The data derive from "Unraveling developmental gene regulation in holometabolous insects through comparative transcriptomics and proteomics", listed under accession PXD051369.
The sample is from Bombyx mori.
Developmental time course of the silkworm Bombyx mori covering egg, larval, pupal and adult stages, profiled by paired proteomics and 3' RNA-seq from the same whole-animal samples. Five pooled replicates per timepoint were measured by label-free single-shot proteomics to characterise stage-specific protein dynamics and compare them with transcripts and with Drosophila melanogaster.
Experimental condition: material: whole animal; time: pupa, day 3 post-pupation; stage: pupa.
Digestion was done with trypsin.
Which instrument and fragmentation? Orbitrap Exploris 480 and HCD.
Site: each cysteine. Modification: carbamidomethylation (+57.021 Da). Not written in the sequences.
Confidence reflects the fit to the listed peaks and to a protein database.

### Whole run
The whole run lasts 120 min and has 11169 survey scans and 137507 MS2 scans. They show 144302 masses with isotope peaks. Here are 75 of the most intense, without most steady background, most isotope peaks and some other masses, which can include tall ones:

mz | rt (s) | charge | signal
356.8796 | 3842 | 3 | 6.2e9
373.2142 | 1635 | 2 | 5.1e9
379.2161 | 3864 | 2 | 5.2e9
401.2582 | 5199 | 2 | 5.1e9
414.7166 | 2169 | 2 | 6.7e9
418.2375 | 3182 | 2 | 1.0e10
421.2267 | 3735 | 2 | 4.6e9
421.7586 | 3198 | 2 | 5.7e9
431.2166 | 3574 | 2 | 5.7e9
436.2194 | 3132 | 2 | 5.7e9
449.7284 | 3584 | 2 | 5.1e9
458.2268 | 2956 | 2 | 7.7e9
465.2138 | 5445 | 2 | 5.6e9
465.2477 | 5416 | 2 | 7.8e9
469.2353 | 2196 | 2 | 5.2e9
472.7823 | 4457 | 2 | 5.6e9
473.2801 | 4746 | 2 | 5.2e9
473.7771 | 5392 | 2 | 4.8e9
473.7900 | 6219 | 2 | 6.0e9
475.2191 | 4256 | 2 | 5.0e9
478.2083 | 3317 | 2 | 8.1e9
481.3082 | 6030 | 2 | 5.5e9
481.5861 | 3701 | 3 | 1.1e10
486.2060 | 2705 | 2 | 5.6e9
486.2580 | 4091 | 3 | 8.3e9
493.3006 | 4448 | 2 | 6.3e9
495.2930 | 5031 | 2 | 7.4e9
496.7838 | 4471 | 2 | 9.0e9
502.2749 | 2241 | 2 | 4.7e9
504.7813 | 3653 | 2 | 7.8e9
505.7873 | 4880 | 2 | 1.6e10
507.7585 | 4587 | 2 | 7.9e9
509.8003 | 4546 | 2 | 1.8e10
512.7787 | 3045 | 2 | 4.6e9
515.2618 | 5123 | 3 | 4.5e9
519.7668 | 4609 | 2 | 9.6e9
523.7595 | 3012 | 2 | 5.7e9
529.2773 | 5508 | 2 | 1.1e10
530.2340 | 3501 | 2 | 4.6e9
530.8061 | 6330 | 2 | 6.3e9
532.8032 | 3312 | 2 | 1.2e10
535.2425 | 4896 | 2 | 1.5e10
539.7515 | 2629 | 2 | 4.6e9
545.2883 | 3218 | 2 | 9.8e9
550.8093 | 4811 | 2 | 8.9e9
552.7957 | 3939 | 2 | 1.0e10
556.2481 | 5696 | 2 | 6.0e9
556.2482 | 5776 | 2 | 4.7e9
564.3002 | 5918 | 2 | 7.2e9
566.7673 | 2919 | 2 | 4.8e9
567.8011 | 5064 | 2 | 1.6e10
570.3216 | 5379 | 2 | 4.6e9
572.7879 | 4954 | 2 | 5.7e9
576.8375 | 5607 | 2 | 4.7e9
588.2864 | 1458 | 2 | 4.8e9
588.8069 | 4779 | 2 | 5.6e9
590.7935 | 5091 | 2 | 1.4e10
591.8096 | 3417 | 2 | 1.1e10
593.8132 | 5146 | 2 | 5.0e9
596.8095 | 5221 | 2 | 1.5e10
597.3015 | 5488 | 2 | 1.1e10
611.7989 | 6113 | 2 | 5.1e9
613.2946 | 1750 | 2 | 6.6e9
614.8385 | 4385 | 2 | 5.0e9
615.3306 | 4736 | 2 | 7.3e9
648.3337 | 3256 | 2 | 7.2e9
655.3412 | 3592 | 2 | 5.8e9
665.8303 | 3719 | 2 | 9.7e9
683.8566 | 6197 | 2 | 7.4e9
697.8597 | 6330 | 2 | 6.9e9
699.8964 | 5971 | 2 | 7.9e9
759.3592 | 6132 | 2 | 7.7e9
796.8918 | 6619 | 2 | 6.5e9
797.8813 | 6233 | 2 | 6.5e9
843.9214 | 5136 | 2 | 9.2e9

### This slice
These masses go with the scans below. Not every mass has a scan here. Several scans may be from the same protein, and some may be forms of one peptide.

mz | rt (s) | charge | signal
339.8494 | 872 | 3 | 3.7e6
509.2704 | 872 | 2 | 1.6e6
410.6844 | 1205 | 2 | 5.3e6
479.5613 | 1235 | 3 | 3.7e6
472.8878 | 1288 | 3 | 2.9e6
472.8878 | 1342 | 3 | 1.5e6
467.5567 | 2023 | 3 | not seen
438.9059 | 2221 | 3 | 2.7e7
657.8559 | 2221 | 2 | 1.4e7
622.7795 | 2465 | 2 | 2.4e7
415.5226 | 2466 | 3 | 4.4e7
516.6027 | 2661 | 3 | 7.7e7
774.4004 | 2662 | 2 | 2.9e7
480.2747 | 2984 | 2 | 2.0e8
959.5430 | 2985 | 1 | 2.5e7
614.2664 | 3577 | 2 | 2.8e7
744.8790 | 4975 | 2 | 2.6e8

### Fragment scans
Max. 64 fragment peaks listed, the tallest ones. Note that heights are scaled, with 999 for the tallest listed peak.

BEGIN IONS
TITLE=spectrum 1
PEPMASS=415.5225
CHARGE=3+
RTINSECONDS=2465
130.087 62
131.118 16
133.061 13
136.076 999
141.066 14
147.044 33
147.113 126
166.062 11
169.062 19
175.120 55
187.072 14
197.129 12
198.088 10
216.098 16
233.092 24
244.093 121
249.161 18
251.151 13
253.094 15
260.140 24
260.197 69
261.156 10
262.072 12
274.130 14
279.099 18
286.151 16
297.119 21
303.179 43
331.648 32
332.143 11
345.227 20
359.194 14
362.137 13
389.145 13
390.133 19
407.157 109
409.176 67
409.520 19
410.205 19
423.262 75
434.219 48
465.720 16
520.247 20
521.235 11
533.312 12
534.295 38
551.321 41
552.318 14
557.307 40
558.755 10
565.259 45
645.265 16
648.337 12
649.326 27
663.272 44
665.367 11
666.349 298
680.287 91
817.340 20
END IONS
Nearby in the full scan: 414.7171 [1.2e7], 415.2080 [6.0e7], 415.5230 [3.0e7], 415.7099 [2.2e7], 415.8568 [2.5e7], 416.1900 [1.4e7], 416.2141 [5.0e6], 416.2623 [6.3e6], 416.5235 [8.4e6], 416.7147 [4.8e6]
Leading candidate: QGELHDMMQR
Estimated confidence: 0.99
Protein: Moesin/ezrin/radixin homolog 1 (A0A8R1WN82)
Assigned peaks: {"y1": 175.120, "y2": 303.179, "y3": 434.219, "y4": 565.259, "y6": 817.340, "y6++": 409.176, "y7++": 465.720, "y9++": 558.755, "y2-NH3": 286.151, "y8-H2O++": 521.235, "b2-NH3": 169.062, "b3-H2O": 297.119, "b4-H2O": 410.205, "b5-H2O++": 274.130, "b6-NH3": 663.272, "b6-H2O++": 331.648, "b6-NH3++": 332.143, "prec-H2O+++": 409.520}

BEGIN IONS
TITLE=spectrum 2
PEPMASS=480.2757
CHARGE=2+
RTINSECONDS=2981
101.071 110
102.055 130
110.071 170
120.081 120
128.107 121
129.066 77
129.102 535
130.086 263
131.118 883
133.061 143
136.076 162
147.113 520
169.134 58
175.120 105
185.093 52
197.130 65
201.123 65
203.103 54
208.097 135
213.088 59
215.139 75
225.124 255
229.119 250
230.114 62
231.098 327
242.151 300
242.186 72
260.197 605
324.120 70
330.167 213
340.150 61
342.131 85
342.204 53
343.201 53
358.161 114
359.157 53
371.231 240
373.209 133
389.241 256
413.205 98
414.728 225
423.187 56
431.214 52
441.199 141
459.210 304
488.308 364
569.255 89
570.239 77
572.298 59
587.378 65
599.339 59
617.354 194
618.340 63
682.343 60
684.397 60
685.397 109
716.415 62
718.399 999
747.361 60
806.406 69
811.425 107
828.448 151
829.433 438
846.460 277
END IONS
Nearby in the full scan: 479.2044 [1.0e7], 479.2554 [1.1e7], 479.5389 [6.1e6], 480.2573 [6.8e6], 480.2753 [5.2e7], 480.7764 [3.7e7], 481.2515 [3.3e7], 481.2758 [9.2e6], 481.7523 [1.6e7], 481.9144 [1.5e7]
Leading candidate: IQTEVELK
Estimated confidence: 0.99
Protein: Moesin/ezrin/radixin homolog 1 (A0A8R1WN82)
Assigned peaks: {"y1": 147.113, "y2": 260.197, "y3": 389.241, "y4": 488.308, "y5": 617.354, "y6": 718.399, "y7": 846.460, "b2": 242.151, "b3": 343.201, "y1-H2O": 129.102, "y1-NH3": 130.086, "y2-H2O": 242.186, "y3-H2O": 371.231, "y5-H2O": 599.339, "y7-H2O": 828.448, "y7-NH3": 829.433, "y7-H2O++": 414.728, "b2-NH3": 225.124, "b6-H2O": 682.343, "internal EV-CO": 201.123, "internal TE-CO": 203.103, "internal TE-H2O": 213.088, "internal EV": 229.119, "internal QT": 230.114, "internal TE": 231.098, "internal TEV": 330.167, "internal EVE-H2O": 340.150, "internal VEL": 342.204, "internal EVE": 358.161, "internal QTE": 359.157, "internal TEVE": 459.210, "Imm-Q": 101.071, "Imm-E": 102.055}

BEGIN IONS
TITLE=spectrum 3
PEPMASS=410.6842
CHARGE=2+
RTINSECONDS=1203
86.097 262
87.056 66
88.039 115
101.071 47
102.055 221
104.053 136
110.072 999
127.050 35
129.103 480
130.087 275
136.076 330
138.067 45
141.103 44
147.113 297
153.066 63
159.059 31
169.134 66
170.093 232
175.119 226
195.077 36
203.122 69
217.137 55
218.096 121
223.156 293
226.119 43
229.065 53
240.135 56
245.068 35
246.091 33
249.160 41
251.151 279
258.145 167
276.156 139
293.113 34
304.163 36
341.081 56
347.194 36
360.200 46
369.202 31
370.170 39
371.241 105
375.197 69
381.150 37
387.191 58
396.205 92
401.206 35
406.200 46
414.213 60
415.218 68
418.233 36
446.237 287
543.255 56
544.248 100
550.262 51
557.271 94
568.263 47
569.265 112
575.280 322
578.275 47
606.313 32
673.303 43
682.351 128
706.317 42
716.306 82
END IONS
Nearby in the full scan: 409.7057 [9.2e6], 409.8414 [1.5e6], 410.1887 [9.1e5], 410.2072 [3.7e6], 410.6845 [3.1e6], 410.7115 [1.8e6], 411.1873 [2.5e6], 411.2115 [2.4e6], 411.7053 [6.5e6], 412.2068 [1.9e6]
Leading candidate: NMEAAER
Estimated confidence: 0.98
Protein: Moesin/ezrin/radixin homolog 1 (A0A8R1WN82)
Assigned peaks: {"y1": 175.119, "y2": 304.163, "y3": 375.197, "y4": 446.237, "y5": 575.280, "y6": 706.317, "b2": 246.091, "y5-H2O": 557.271, "b2-NH3": 229.065, "a1": 87.056, "a2": 218.096, "Imm-E": 102.055, "Imm-M": 104.053}

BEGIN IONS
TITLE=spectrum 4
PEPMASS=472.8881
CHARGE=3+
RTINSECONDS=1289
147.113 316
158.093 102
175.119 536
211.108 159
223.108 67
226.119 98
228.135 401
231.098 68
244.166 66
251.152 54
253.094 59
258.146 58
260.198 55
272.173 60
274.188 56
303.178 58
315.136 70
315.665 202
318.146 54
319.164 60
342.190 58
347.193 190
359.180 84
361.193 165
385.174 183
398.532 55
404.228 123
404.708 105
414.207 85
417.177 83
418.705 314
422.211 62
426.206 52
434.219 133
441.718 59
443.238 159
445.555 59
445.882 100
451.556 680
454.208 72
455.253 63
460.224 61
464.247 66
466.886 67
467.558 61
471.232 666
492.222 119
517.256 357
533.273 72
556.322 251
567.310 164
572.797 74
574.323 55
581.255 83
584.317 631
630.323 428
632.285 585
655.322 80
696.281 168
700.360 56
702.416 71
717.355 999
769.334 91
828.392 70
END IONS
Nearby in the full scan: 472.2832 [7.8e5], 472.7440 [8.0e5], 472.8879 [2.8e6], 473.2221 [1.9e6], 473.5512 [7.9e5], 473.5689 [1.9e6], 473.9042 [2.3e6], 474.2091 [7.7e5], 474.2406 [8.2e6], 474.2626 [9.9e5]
Relative to scan 1, this peptide measures about 172.10 Da heavier. Shared peaks include scan 1's y1, y2 and y3.
Leading candidate: RQGELHDM(ox)MQR
Estimated confidence: 0.99
Protein: Moesin/ezrin/radixin homolog 1 (A0A8R1WN82)
Assigned peaks: {"y1": 175.119, "y2": 303.178, "y3": 434.219, "y4": 581.255, "y5": 696.281, "y6++": 417.177, "b3": 342.190, "b4": 471.232, "b5": 584.317, "b6++": 361.193, "b7++": 418.705, "b8++": 492.222, "y1-NH3": 158.093, "y4-CH4SO": 517.256, "y5-CH4SO": 632.285, "y6-CH4SO++": 385.174, "b4-NH3": 454.208, "a4": 443.238, "a5": 556.322, "prec-CH4SO+++": 451.556, "prec-H2O+++": 466.886}

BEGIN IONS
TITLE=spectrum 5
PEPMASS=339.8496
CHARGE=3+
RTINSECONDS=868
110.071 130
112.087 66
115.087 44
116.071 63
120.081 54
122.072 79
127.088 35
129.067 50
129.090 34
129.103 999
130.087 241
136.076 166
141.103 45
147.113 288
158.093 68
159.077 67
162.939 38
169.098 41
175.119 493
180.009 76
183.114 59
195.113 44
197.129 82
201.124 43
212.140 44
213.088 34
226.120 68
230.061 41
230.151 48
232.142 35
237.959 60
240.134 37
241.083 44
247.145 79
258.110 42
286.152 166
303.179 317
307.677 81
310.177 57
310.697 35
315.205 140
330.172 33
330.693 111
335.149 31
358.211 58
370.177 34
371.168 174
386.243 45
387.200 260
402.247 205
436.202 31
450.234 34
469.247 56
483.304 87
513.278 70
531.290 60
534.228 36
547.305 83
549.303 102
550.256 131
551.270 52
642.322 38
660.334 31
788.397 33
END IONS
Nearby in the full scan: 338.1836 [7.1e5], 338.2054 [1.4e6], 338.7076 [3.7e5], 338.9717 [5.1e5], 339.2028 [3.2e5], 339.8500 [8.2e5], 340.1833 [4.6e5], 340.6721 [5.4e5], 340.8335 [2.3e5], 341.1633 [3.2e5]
Leading candidate: TKQEEVQR
Estimated confidence: 0.98
Protein: Moesin/ezrin/radixin homolog 1 (A0A8R1WN82)
Assigned peaks: {"y1": 175.119, "y2": 303.179, "y3": 402.247, "y4": 531.290, "y5": 660.334, "y6": 788.397, "b2": 230.151, "b3": 358.211, "y1-NH3": 158.093, "y2-NH3": 286.152, "y4-H2O": 513.278, "y5-H2O": 642.322, "y7-NH3++": 450.234, "b2-H2O": 212.140, "b4-H2O": 469.247, "Imm-R-NH3": 112.087}

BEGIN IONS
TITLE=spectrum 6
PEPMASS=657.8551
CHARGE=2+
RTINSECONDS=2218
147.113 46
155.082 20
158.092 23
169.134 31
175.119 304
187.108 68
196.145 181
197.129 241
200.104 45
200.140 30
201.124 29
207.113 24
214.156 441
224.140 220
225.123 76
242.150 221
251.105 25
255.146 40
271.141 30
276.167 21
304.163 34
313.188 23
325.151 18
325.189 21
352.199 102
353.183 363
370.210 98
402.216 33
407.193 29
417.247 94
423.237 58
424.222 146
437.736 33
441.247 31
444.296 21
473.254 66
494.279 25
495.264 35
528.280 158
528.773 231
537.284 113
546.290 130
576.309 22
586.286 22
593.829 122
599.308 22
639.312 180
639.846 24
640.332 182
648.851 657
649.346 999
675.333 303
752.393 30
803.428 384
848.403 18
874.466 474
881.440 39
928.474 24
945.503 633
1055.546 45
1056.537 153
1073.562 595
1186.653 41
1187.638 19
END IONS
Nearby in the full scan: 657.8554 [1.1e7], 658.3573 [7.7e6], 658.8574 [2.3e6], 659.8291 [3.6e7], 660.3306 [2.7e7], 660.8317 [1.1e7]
Leading candidate: QLQAAKEELER
Estimated confidence: 0.99
Protein: Moesin/ezrin/radixin homolog 1 (A0A8R1WN82)
Assigned peaks: {"y1": 175.119, "y2": 304.163, "y3": 417.247, "y4": 546.290, "y5": 675.333, "y6": 803.428, "y6++": 402.216, "y7": 874.466, "y7++": 437.736, "y8": 945.503, "y8++": 473.254, "y9": 1073.562, "y9++": 537.284, "y10": 1186.653, "y10++": 593.829, "b2": 242.150, "b3": 370.210, "b4": 441.247, "y1-NH3": 158.092, "y4-H2O": 528.280, "y8-NH3": 928.474, "y9-H2O": 1055.546, "y9-NH3": 1056.537, "y9-NH3++": 528.773, "b2-H2O": 224.140, "b2-NH3": 225.123, "b3-H2O": 352.199, "b3-NH3": 353.183, "b4-H2O": 423.237, "b4-NH3": 424.222, "b7-NH3": 752.393, "b8-NH3": 881.440, "a2": 214.156, "prec-H2O++": 648.851, "prec-NH3++": 649.346, "internal QA": 200.104, "internal AK": 200.140, "internal QAA": 271.141, "internal LQA": 313.188}

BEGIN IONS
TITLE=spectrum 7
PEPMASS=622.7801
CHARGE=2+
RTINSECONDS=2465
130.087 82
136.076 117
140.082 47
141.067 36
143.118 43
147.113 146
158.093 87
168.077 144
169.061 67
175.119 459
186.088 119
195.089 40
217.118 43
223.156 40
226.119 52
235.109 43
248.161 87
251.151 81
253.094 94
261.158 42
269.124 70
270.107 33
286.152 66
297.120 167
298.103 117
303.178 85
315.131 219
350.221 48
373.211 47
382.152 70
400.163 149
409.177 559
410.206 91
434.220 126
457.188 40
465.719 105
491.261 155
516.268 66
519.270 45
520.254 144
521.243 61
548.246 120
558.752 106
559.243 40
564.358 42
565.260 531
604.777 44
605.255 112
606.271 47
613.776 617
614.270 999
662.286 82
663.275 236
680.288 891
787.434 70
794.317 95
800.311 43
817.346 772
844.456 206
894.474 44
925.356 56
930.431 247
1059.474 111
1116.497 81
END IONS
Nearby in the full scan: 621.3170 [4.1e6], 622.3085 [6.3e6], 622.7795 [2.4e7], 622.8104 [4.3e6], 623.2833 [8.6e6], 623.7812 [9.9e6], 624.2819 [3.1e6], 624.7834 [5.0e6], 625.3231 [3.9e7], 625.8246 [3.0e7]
Same neutral mass as scan 1, at another charge and at about the same time. Shared peaks include scan 1's y1, y2, y3, y4, y6, y6++, y7++ and y9++.
Leading candidate: QGELHDMMQR
Estimated confidence: 0.99
Protein: Moesin/ezrin/radixin homolog 1 (A0A8R1WN82)
Assigned peaks: {"y1": 175.119, "y2": 303.178, "y3": 434.220, "y4": 565.260, "y6": 817.346, "y6++": 409.177, "y7": 930.431, "y7++": 465.719, "y8": 1059.474, "y9": 1116.497, "y9++": 558.752, "b2": 186.088, "b3": 315.131, "y2-NH3": 286.152, "b2-H2O": 168.077, "b2-NH3": 169.061, "b3-H2O": 297.120, "b3-NH3": 298.103, "b4-H2O": 410.206, "b5-NH3": 548.246, "b6-H2O": 662.286, "b6-NH3": 663.275, "b7-NH3": 794.317, "b8-NH3": 925.356, "a2": 158.093, "prec-H2O++": 613.776, "prec-NH3++": 614.270, "internal LH-CO": 223.156, "internal LH": 251.151, "internal HD": 253.094}
Apparently also in the isolation window: DFHGPNSLQTK [z=2] - y1 147.113, y2 248.161, b3 400.163, b4 457.188, y7 787.434, y8 844.456

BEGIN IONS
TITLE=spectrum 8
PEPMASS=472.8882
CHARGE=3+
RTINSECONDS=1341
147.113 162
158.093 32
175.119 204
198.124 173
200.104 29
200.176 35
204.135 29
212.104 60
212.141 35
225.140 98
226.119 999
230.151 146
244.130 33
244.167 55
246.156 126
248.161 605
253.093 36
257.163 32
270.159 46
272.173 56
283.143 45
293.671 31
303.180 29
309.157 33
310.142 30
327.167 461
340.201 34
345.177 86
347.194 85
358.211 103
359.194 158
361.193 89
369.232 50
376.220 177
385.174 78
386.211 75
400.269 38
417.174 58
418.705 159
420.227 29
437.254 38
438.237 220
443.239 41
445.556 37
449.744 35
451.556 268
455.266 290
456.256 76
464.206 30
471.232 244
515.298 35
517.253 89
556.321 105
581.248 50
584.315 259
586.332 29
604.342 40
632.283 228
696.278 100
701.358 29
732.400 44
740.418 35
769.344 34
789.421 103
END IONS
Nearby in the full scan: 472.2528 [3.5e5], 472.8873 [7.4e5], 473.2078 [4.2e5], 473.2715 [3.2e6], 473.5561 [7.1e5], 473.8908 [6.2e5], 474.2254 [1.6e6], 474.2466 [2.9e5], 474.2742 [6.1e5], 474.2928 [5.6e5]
Same precursor as scan 4. The peaks in common include that scan's b5, b6++, b7++, y1, y2, y4, y5 and y6++.
Leading candidate: RQGELHDM(ox)MQR
Estimated confidence: 0.70
Alternatives: RQGELHDMM(ox)QR, probability 0.25
Protein: Moesin/ezrin/radixin homolog 1 (A0A8R1WN82)
Assigned peaks (best match): {"y1": 175.119, "y2": 303.180, "y4": 581.248, "y5": 696.278, "y6++": 417.174, "b4": 471.232, "b5": 584.315, "b6++": 361.193, "b7++": 418.705, "y1-NH3": 158.093, "y4-CH4SO": 517.253, "y5-CH4SO": 632.283, "y6-CH4SO": 769.344, "y6-CH4SO++": 385.174, "a4": 443.239, "a5": 556.321, "prec-CH4SO+++": 451.556}

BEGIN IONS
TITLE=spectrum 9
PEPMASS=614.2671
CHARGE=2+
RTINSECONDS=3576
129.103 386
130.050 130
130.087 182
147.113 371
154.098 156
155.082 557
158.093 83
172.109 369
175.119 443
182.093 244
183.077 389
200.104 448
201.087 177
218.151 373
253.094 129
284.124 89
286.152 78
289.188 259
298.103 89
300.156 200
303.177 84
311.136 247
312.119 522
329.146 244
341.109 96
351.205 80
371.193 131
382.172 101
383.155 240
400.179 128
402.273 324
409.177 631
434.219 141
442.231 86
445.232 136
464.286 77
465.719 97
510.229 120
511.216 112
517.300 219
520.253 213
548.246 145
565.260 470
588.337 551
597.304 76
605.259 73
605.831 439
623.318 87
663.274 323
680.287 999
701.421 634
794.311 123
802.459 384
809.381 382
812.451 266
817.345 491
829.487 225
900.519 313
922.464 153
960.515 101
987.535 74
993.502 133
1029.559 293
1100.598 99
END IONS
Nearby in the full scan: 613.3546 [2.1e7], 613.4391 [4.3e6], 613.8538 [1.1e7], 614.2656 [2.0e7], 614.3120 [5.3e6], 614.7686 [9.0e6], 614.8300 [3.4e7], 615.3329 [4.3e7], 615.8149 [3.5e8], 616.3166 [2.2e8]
Against scan 7, the neutral mass is about 17.03 Da lighter. Shared peaks include that scan's y1, y2, y3, y4, y6, y6++ and y7++. Shifted by that mass: that scan's b3 to 298.103.
Leading candidate: (pyro)-QGELHDMMQR
Estimated confidence: 0.99
Protein: Moesin/ezrin/radixin homolog 1 (A0A8R1WN82)
Assigned peaks: {"y1": 175.119, "y2": 303.177, "y3": 434.219, "y4": 565.260, "y5": 680.287, "y6": 817.345, "y6++": 409.177, "y7++": 465.719, "b3": 298.103, "b5": 548.246, "b6": 663.274, "b7": 794.311, "y1-NH3": 158.093, "y2-NH3": 286.152, "a5": 520.253, "prec-H2O++": 605.259, "internal GEL": 300.156}
Apparently also in the isolation window: QAEAQLADLAAK [z=2] - y1 147.113, b2 200.104, y2 218.151, y3 289.188, b3 329.146, y4 402.273, y5 517.300, y6 588.337, y7 701.421, y9 900.519, y10 1029.559, y11 1100.598

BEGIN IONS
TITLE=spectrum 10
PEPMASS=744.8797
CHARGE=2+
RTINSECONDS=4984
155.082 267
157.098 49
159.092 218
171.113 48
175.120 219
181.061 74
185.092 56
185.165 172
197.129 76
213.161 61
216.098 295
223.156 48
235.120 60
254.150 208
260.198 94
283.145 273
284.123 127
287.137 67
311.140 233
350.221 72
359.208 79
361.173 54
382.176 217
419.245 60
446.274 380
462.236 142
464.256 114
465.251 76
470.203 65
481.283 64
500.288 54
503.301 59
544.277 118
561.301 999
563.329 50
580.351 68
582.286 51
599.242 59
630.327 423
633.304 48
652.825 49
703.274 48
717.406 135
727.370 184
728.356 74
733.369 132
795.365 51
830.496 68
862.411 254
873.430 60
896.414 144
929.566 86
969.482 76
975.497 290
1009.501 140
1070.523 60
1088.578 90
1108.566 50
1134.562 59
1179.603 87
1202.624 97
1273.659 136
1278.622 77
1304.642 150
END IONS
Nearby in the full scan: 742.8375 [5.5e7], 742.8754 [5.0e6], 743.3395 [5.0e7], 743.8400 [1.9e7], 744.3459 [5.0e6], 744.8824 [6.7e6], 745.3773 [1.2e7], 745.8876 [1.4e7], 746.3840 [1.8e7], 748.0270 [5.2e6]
Leading candidate: SQANLLEAQDMIR
Estimated confidence: 0.99
Protein: Moesin/ezrin/radixin homolog 1 (A0A8R1WN82)
Assigned peaks: {"y1": 175.120, "y3": 419.245, "y6": 733.369, "y7": 862.411, "y8": 975.497, "y9": 1088.578, "y10": 1202.624, "y11": 1273.659, "b2": 216.098, "b3": 287.137, "b10": 1070.523}

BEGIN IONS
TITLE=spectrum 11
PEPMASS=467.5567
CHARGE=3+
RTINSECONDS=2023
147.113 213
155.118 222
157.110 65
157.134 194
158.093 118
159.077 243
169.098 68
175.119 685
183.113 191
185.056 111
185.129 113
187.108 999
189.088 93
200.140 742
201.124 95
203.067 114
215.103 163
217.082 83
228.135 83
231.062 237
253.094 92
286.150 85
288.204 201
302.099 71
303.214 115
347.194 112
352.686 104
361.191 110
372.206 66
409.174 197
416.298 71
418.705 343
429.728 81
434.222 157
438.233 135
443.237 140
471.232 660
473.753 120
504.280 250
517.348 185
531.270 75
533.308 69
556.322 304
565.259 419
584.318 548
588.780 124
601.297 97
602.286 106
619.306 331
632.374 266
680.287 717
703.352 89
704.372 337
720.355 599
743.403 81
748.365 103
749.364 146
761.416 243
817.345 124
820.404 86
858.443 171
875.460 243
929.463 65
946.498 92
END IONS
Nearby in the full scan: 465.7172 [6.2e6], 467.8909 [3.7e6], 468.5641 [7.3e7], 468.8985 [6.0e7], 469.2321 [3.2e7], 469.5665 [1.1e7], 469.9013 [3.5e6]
Against scan 4, the neutral mass is about 15.99 Da lighter. Shared peaks include that scan's b4, b5, b6++, b7++, y1 and y3. Shifted by that mass, divided by the ion's charge: that scan's y4 to 565.259, y5 to 680.287, y6++ to 409.174.
Leading candidate: RQGELHDMMQR
Estimated confidence: 0.99
Protein: Moesin/ezrin/radixin homolog 1 (A0A8R1WN82)
Assigned peaks: {"y1": 175.119, "y3": 434.222, "y4": 565.259, "y5": 680.287, "y6": 817.345, "y6++": 409.174, "b4": 471.232, "b5": 584.318, "b6++": 361.191, "b7++": 418.705, "y1-H2O": 157.110, "y1-NH3": 158.093, "y2-NH3": 286.150, "a4": 443.237, "a5": 556.322}

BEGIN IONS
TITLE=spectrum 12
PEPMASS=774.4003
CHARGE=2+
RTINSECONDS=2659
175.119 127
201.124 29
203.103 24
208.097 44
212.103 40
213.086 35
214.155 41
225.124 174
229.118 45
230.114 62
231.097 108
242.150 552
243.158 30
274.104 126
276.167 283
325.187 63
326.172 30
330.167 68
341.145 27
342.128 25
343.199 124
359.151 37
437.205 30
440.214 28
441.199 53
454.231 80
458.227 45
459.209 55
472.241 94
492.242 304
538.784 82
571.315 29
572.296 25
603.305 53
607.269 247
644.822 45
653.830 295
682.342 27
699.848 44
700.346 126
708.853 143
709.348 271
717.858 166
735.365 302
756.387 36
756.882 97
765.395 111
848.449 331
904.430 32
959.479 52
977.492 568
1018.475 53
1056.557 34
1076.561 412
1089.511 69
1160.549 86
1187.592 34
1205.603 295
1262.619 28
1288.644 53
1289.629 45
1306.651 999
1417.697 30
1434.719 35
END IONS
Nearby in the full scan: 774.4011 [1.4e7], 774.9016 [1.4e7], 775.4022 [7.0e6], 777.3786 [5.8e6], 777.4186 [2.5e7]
Relative to scan 2, this peptide measures about 588.25 Da heavier. Shared peaks include scan 2's b2 and b3. Moved by the same mass: scan 2's y1 to 735.365 (y6 here), y2 to 848.449 (y7 here), y3 to 977.492 (y8 here), y4 to 1076.561 (y9 here), y5 to 1205.603 (y10 here).
Leading candidate: IQTEVELKDSETR
Estimated confidence: 0.99
Protein: Moesin/ezrin/radixin homolog 1 (A0A8R1WN82)
Assigned peaks: {"y1": 175.119, "y2": 276.167, "y4": 492.242, "y5": 607.269, "y6": 735.365, "y7": 848.449, "y8": 977.492, "y9": 1076.561, "y9++": 538.784, "y10": 1205.603, "y10++": 603.305, "y11": 1306.651, "y11++": 653.830, "y12": 1434.719, "y12++": 717.858, "b2": 242.150, "b3": 343.199, "b4": 472.241, "b5": 571.315, "b6": 700.346, "b9": 1056.557, "b10++": 572.296, "y8-H2O": 959.479, "y10-H2O": 1187.592, "y11-H2O": 1288.644, "y11-NH3": 1289.629, "y11-H2O++": 644.822, "y12-H2O++": 708.853, "y12-NH3++": 709.348, "b2-NH3": 225.124, "b3-H2O": 325.187, "b3-NH3": 326.172, "b4-H2O": 454.231, "b6-H2O": 682.342, "a2": 214.155, "prec-H2O++": 765.395, "internal EV-CO": 201.124, "internal TE-CO": 203.103, "internal QT-H2O": 212.103, "internal TE-H2O": 213.086, "internal EV": 229.118, "internal QT": 230.114, "internal TE": 231.097, "internal TEV": 330.167, "internal QTEV": 458.227, "internal TEVE": 459.209}

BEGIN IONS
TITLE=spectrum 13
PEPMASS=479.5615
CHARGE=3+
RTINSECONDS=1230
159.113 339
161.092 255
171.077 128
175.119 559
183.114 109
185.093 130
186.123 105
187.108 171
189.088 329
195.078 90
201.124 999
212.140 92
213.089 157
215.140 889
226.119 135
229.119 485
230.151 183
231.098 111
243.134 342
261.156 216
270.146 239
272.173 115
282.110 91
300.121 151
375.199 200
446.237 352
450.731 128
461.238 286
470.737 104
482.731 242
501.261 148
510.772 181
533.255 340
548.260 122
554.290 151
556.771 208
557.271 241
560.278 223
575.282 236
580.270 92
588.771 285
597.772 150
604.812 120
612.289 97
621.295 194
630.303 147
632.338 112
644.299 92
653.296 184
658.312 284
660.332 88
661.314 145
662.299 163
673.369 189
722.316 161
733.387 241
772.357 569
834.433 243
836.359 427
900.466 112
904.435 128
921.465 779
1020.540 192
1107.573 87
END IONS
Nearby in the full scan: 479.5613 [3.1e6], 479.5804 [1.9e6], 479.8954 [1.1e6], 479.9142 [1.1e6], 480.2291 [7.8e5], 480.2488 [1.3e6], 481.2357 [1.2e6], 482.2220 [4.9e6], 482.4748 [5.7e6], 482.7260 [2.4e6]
Relative to scan 3, the neutral mass is about 616.31 Da heavier. Shared peaks include that scan's y1, y3, y4 and y5.
Leading candidate: LEETKNM(ox)EAAER
Estimated confidence: 0.99
Protein: Moesin/ezrin/radixin homolog 1 (A0A8R1WN82)
Assigned peaks: {"y1": 175.119, "y3": 375.199, "y4": 446.237, "y5": 575.282, "y6": 722.316, "y7": 836.359, "y8++": 482.731, "y9++": 533.255, "y10++": 597.772, "y11++": 662.299, "b2": 243.134, "y5-H2O": 557.271, "y7-CH4SO": 772.357, "y8-CH4SO++": 450.731, "y10-H2O++": 588.771, "y11-H2O++": 653.296, "a2": 215.140}
Apparently also in the isolation window: VETSVSTTNKENK [z=3] - b2 229.119, y2 261.156, y5 632.338, y6 733.387, y7 834.433, y8 921.465, y9 1020.540, y10 1107.573

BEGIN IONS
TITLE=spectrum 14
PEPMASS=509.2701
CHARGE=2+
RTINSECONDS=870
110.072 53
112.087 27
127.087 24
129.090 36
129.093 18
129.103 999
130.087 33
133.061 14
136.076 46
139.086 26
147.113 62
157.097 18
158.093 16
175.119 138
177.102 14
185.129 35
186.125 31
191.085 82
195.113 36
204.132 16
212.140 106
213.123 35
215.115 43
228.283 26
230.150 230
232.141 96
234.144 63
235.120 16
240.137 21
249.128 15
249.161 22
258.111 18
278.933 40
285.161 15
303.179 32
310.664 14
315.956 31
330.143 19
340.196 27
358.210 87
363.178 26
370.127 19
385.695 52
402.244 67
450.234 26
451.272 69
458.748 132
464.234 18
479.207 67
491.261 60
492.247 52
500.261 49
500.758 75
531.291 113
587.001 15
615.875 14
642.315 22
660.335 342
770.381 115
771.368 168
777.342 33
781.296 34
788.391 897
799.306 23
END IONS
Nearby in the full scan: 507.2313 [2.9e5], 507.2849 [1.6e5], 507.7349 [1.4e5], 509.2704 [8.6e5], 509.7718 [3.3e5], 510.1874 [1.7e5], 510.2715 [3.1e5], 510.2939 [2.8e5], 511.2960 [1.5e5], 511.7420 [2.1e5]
Same neutral mass as scan 5, in a different charge state and at about the same time. The peaks in common include that scan's b2, b3, y1, y2, y3, y4, y5 and y6.
Leading candidate: TKQEEVQR
Estimated confidence: 0.99
Protein: Moesin/ezrin/radixin homolog 1 (A0A8R1WN82)
Assigned peaks: {"y1": 175.119, "y2": 303.179, "y3": 402.244, "y4": 531.291, "y5": 660.335, "y6": 788.391, "y7++": 458.748, "b2": 230.150, "b3": 358.210, "y1-NH3": 158.093, "y5-H2O": 642.315, "y6-H2O": 770.381, "y6-NH3": 771.368, "y6-H2O++": 385.695, "y7-NH3++": 450.234, "b2-H2O": 212.140, "b2-NH3": 213.123, "b3-H2O": 340.196, "prec-H2O++": 500.261, "prec-NH3++": 500.758, "internal QE": 258.111, "Imm-R-NH3": 112.087}

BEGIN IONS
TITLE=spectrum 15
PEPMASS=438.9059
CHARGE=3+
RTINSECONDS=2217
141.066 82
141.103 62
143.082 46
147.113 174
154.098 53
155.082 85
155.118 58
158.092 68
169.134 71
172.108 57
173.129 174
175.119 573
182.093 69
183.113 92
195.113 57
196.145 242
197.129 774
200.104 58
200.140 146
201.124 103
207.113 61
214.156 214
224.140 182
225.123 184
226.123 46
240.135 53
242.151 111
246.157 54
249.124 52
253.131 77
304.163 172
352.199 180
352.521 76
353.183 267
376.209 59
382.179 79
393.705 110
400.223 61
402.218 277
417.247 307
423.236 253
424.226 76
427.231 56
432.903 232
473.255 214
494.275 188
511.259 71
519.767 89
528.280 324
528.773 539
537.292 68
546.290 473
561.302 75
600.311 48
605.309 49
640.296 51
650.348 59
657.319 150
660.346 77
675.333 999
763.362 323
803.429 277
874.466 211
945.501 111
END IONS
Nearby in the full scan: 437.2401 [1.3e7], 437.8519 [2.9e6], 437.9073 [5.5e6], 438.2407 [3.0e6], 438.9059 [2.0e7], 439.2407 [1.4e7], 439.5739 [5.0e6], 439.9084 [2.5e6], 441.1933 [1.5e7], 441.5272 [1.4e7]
Same neutral mass as scan 6, at another charge and at about the same time. The peaks in common include scan 6's y3, y4, y5, y6, y6++, y7, y8 and y8++.
Leading candidate: QLQAAKEELER
Estimated confidence: 0.99
Protein: Moesin/ezrin/radixin homolog 1 (A0A8R1WN82)
Assigned peaks: {"y1": 175.119, "y2": 304.163, "y3": 417.247, "y4": 546.290, "y5": 675.333, "y6": 803.429, "y6++": 402.218, "y7": 874.466, "y8": 945.501, "y8++": 473.255, "b2": 242.151, "y1-NH3": 158.092, "y3-NH3": 400.223, "y4-H2O": 528.280, "y5-H2O": 657.319, "y6-NH3++": 393.705, "y9-NH3++": 528.773, "b2-H2O": 224.140, "b2-NH3": 225.123, "b3-H2O": 352.199, "b3-NH3": 353.183, "b4-H2O": 423.236, "b5-H2O": 494.275, "b7-H2O++": 376.209, "a2": 214.156, "prec-H2O+++": 432.903, "internal AA": 143.082, "internal QA-CO": 172.108, "internal QA": 200.104, "internal AK": 200.140}

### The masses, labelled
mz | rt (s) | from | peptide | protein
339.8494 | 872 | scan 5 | TKQEEVQR | Moesin/ezrin/radixin homolog 1 (A0A8R1WN82)
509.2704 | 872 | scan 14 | TKQEEVQR | Moesin/ezrin/radixin homolog 1 (A0A8R1WN82)
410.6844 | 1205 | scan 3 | NMEAAER | Moesin/ezrin/radixin homolog 1 (A0A8R1WN82)
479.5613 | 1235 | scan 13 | LEETKNM(ox)EAAER | Moesin/ezrin/radixin homolog 1 (A0A8R1WN82)
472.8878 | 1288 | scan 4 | RQGELHDM(ox)MQR | Moesin/ezrin/radixin homolog 1 (A0A8R1WN82)
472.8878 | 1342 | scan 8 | RQGELHDM(ox)MQR (site uncertain) | Moesin/ezrin/radixin homolog 1 (A0A8R1WN82)
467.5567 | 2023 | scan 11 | RQGELHDMMQR | Moesin/ezrin/radixin homolog 1 (A0A8R1WN82)
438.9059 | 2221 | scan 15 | QLQAAKEELER | Moesin/ezrin/radixin homolog 1 (A0A8R1WN82)
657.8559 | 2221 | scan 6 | QLQAAKEELER | Moesin/ezrin/radixin homolog 1 (A0A8R1WN82)
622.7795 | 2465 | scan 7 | QGELHDMMQR | Moesin/ezrin/radixin homolog 1 (A0A8R1WN82)
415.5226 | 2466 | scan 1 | QGELHDMMQR | Moesin/ezrin/radixin homolog 1 (A0A8R1WN82)
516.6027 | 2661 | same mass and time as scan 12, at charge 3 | IQTEVELKDSETR | Moesin/ezrin/radixin homolog 1 (A0A8R1WN82)
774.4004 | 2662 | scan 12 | IQTEVELKDSETR | Moesin/ezrin/radixin homolog 1 (A0A8R1WN82)
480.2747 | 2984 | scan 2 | IQTEVELK | Moesin/ezrin/radixin homolog 1 (A0A8R1WN82)
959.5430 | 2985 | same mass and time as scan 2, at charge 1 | IQTEVELK | Moesin/ezrin/radixin homolog 1 (A0A8R1WN82)
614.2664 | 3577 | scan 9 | (pyro)-QGELHDMMQR | Moesin/ezrin/radixin homolog 1 (A0A8R1WN82)
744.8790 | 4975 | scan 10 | SQANLLEAQDMIR | Moesin/ezrin/radixin homolog 1 (A0A8R1WN82)

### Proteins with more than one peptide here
- Scans 1, 2, 3, 4, 5, 6, 7, 8, 9, 10, 11, 12, 13, 14 and 15: 9 peptides of Moesin/ezrin/radixin homolog 1 (A0A8R1WN82). These scans cover residues 357-369, 377-410 and 419-439 of its 574 residues.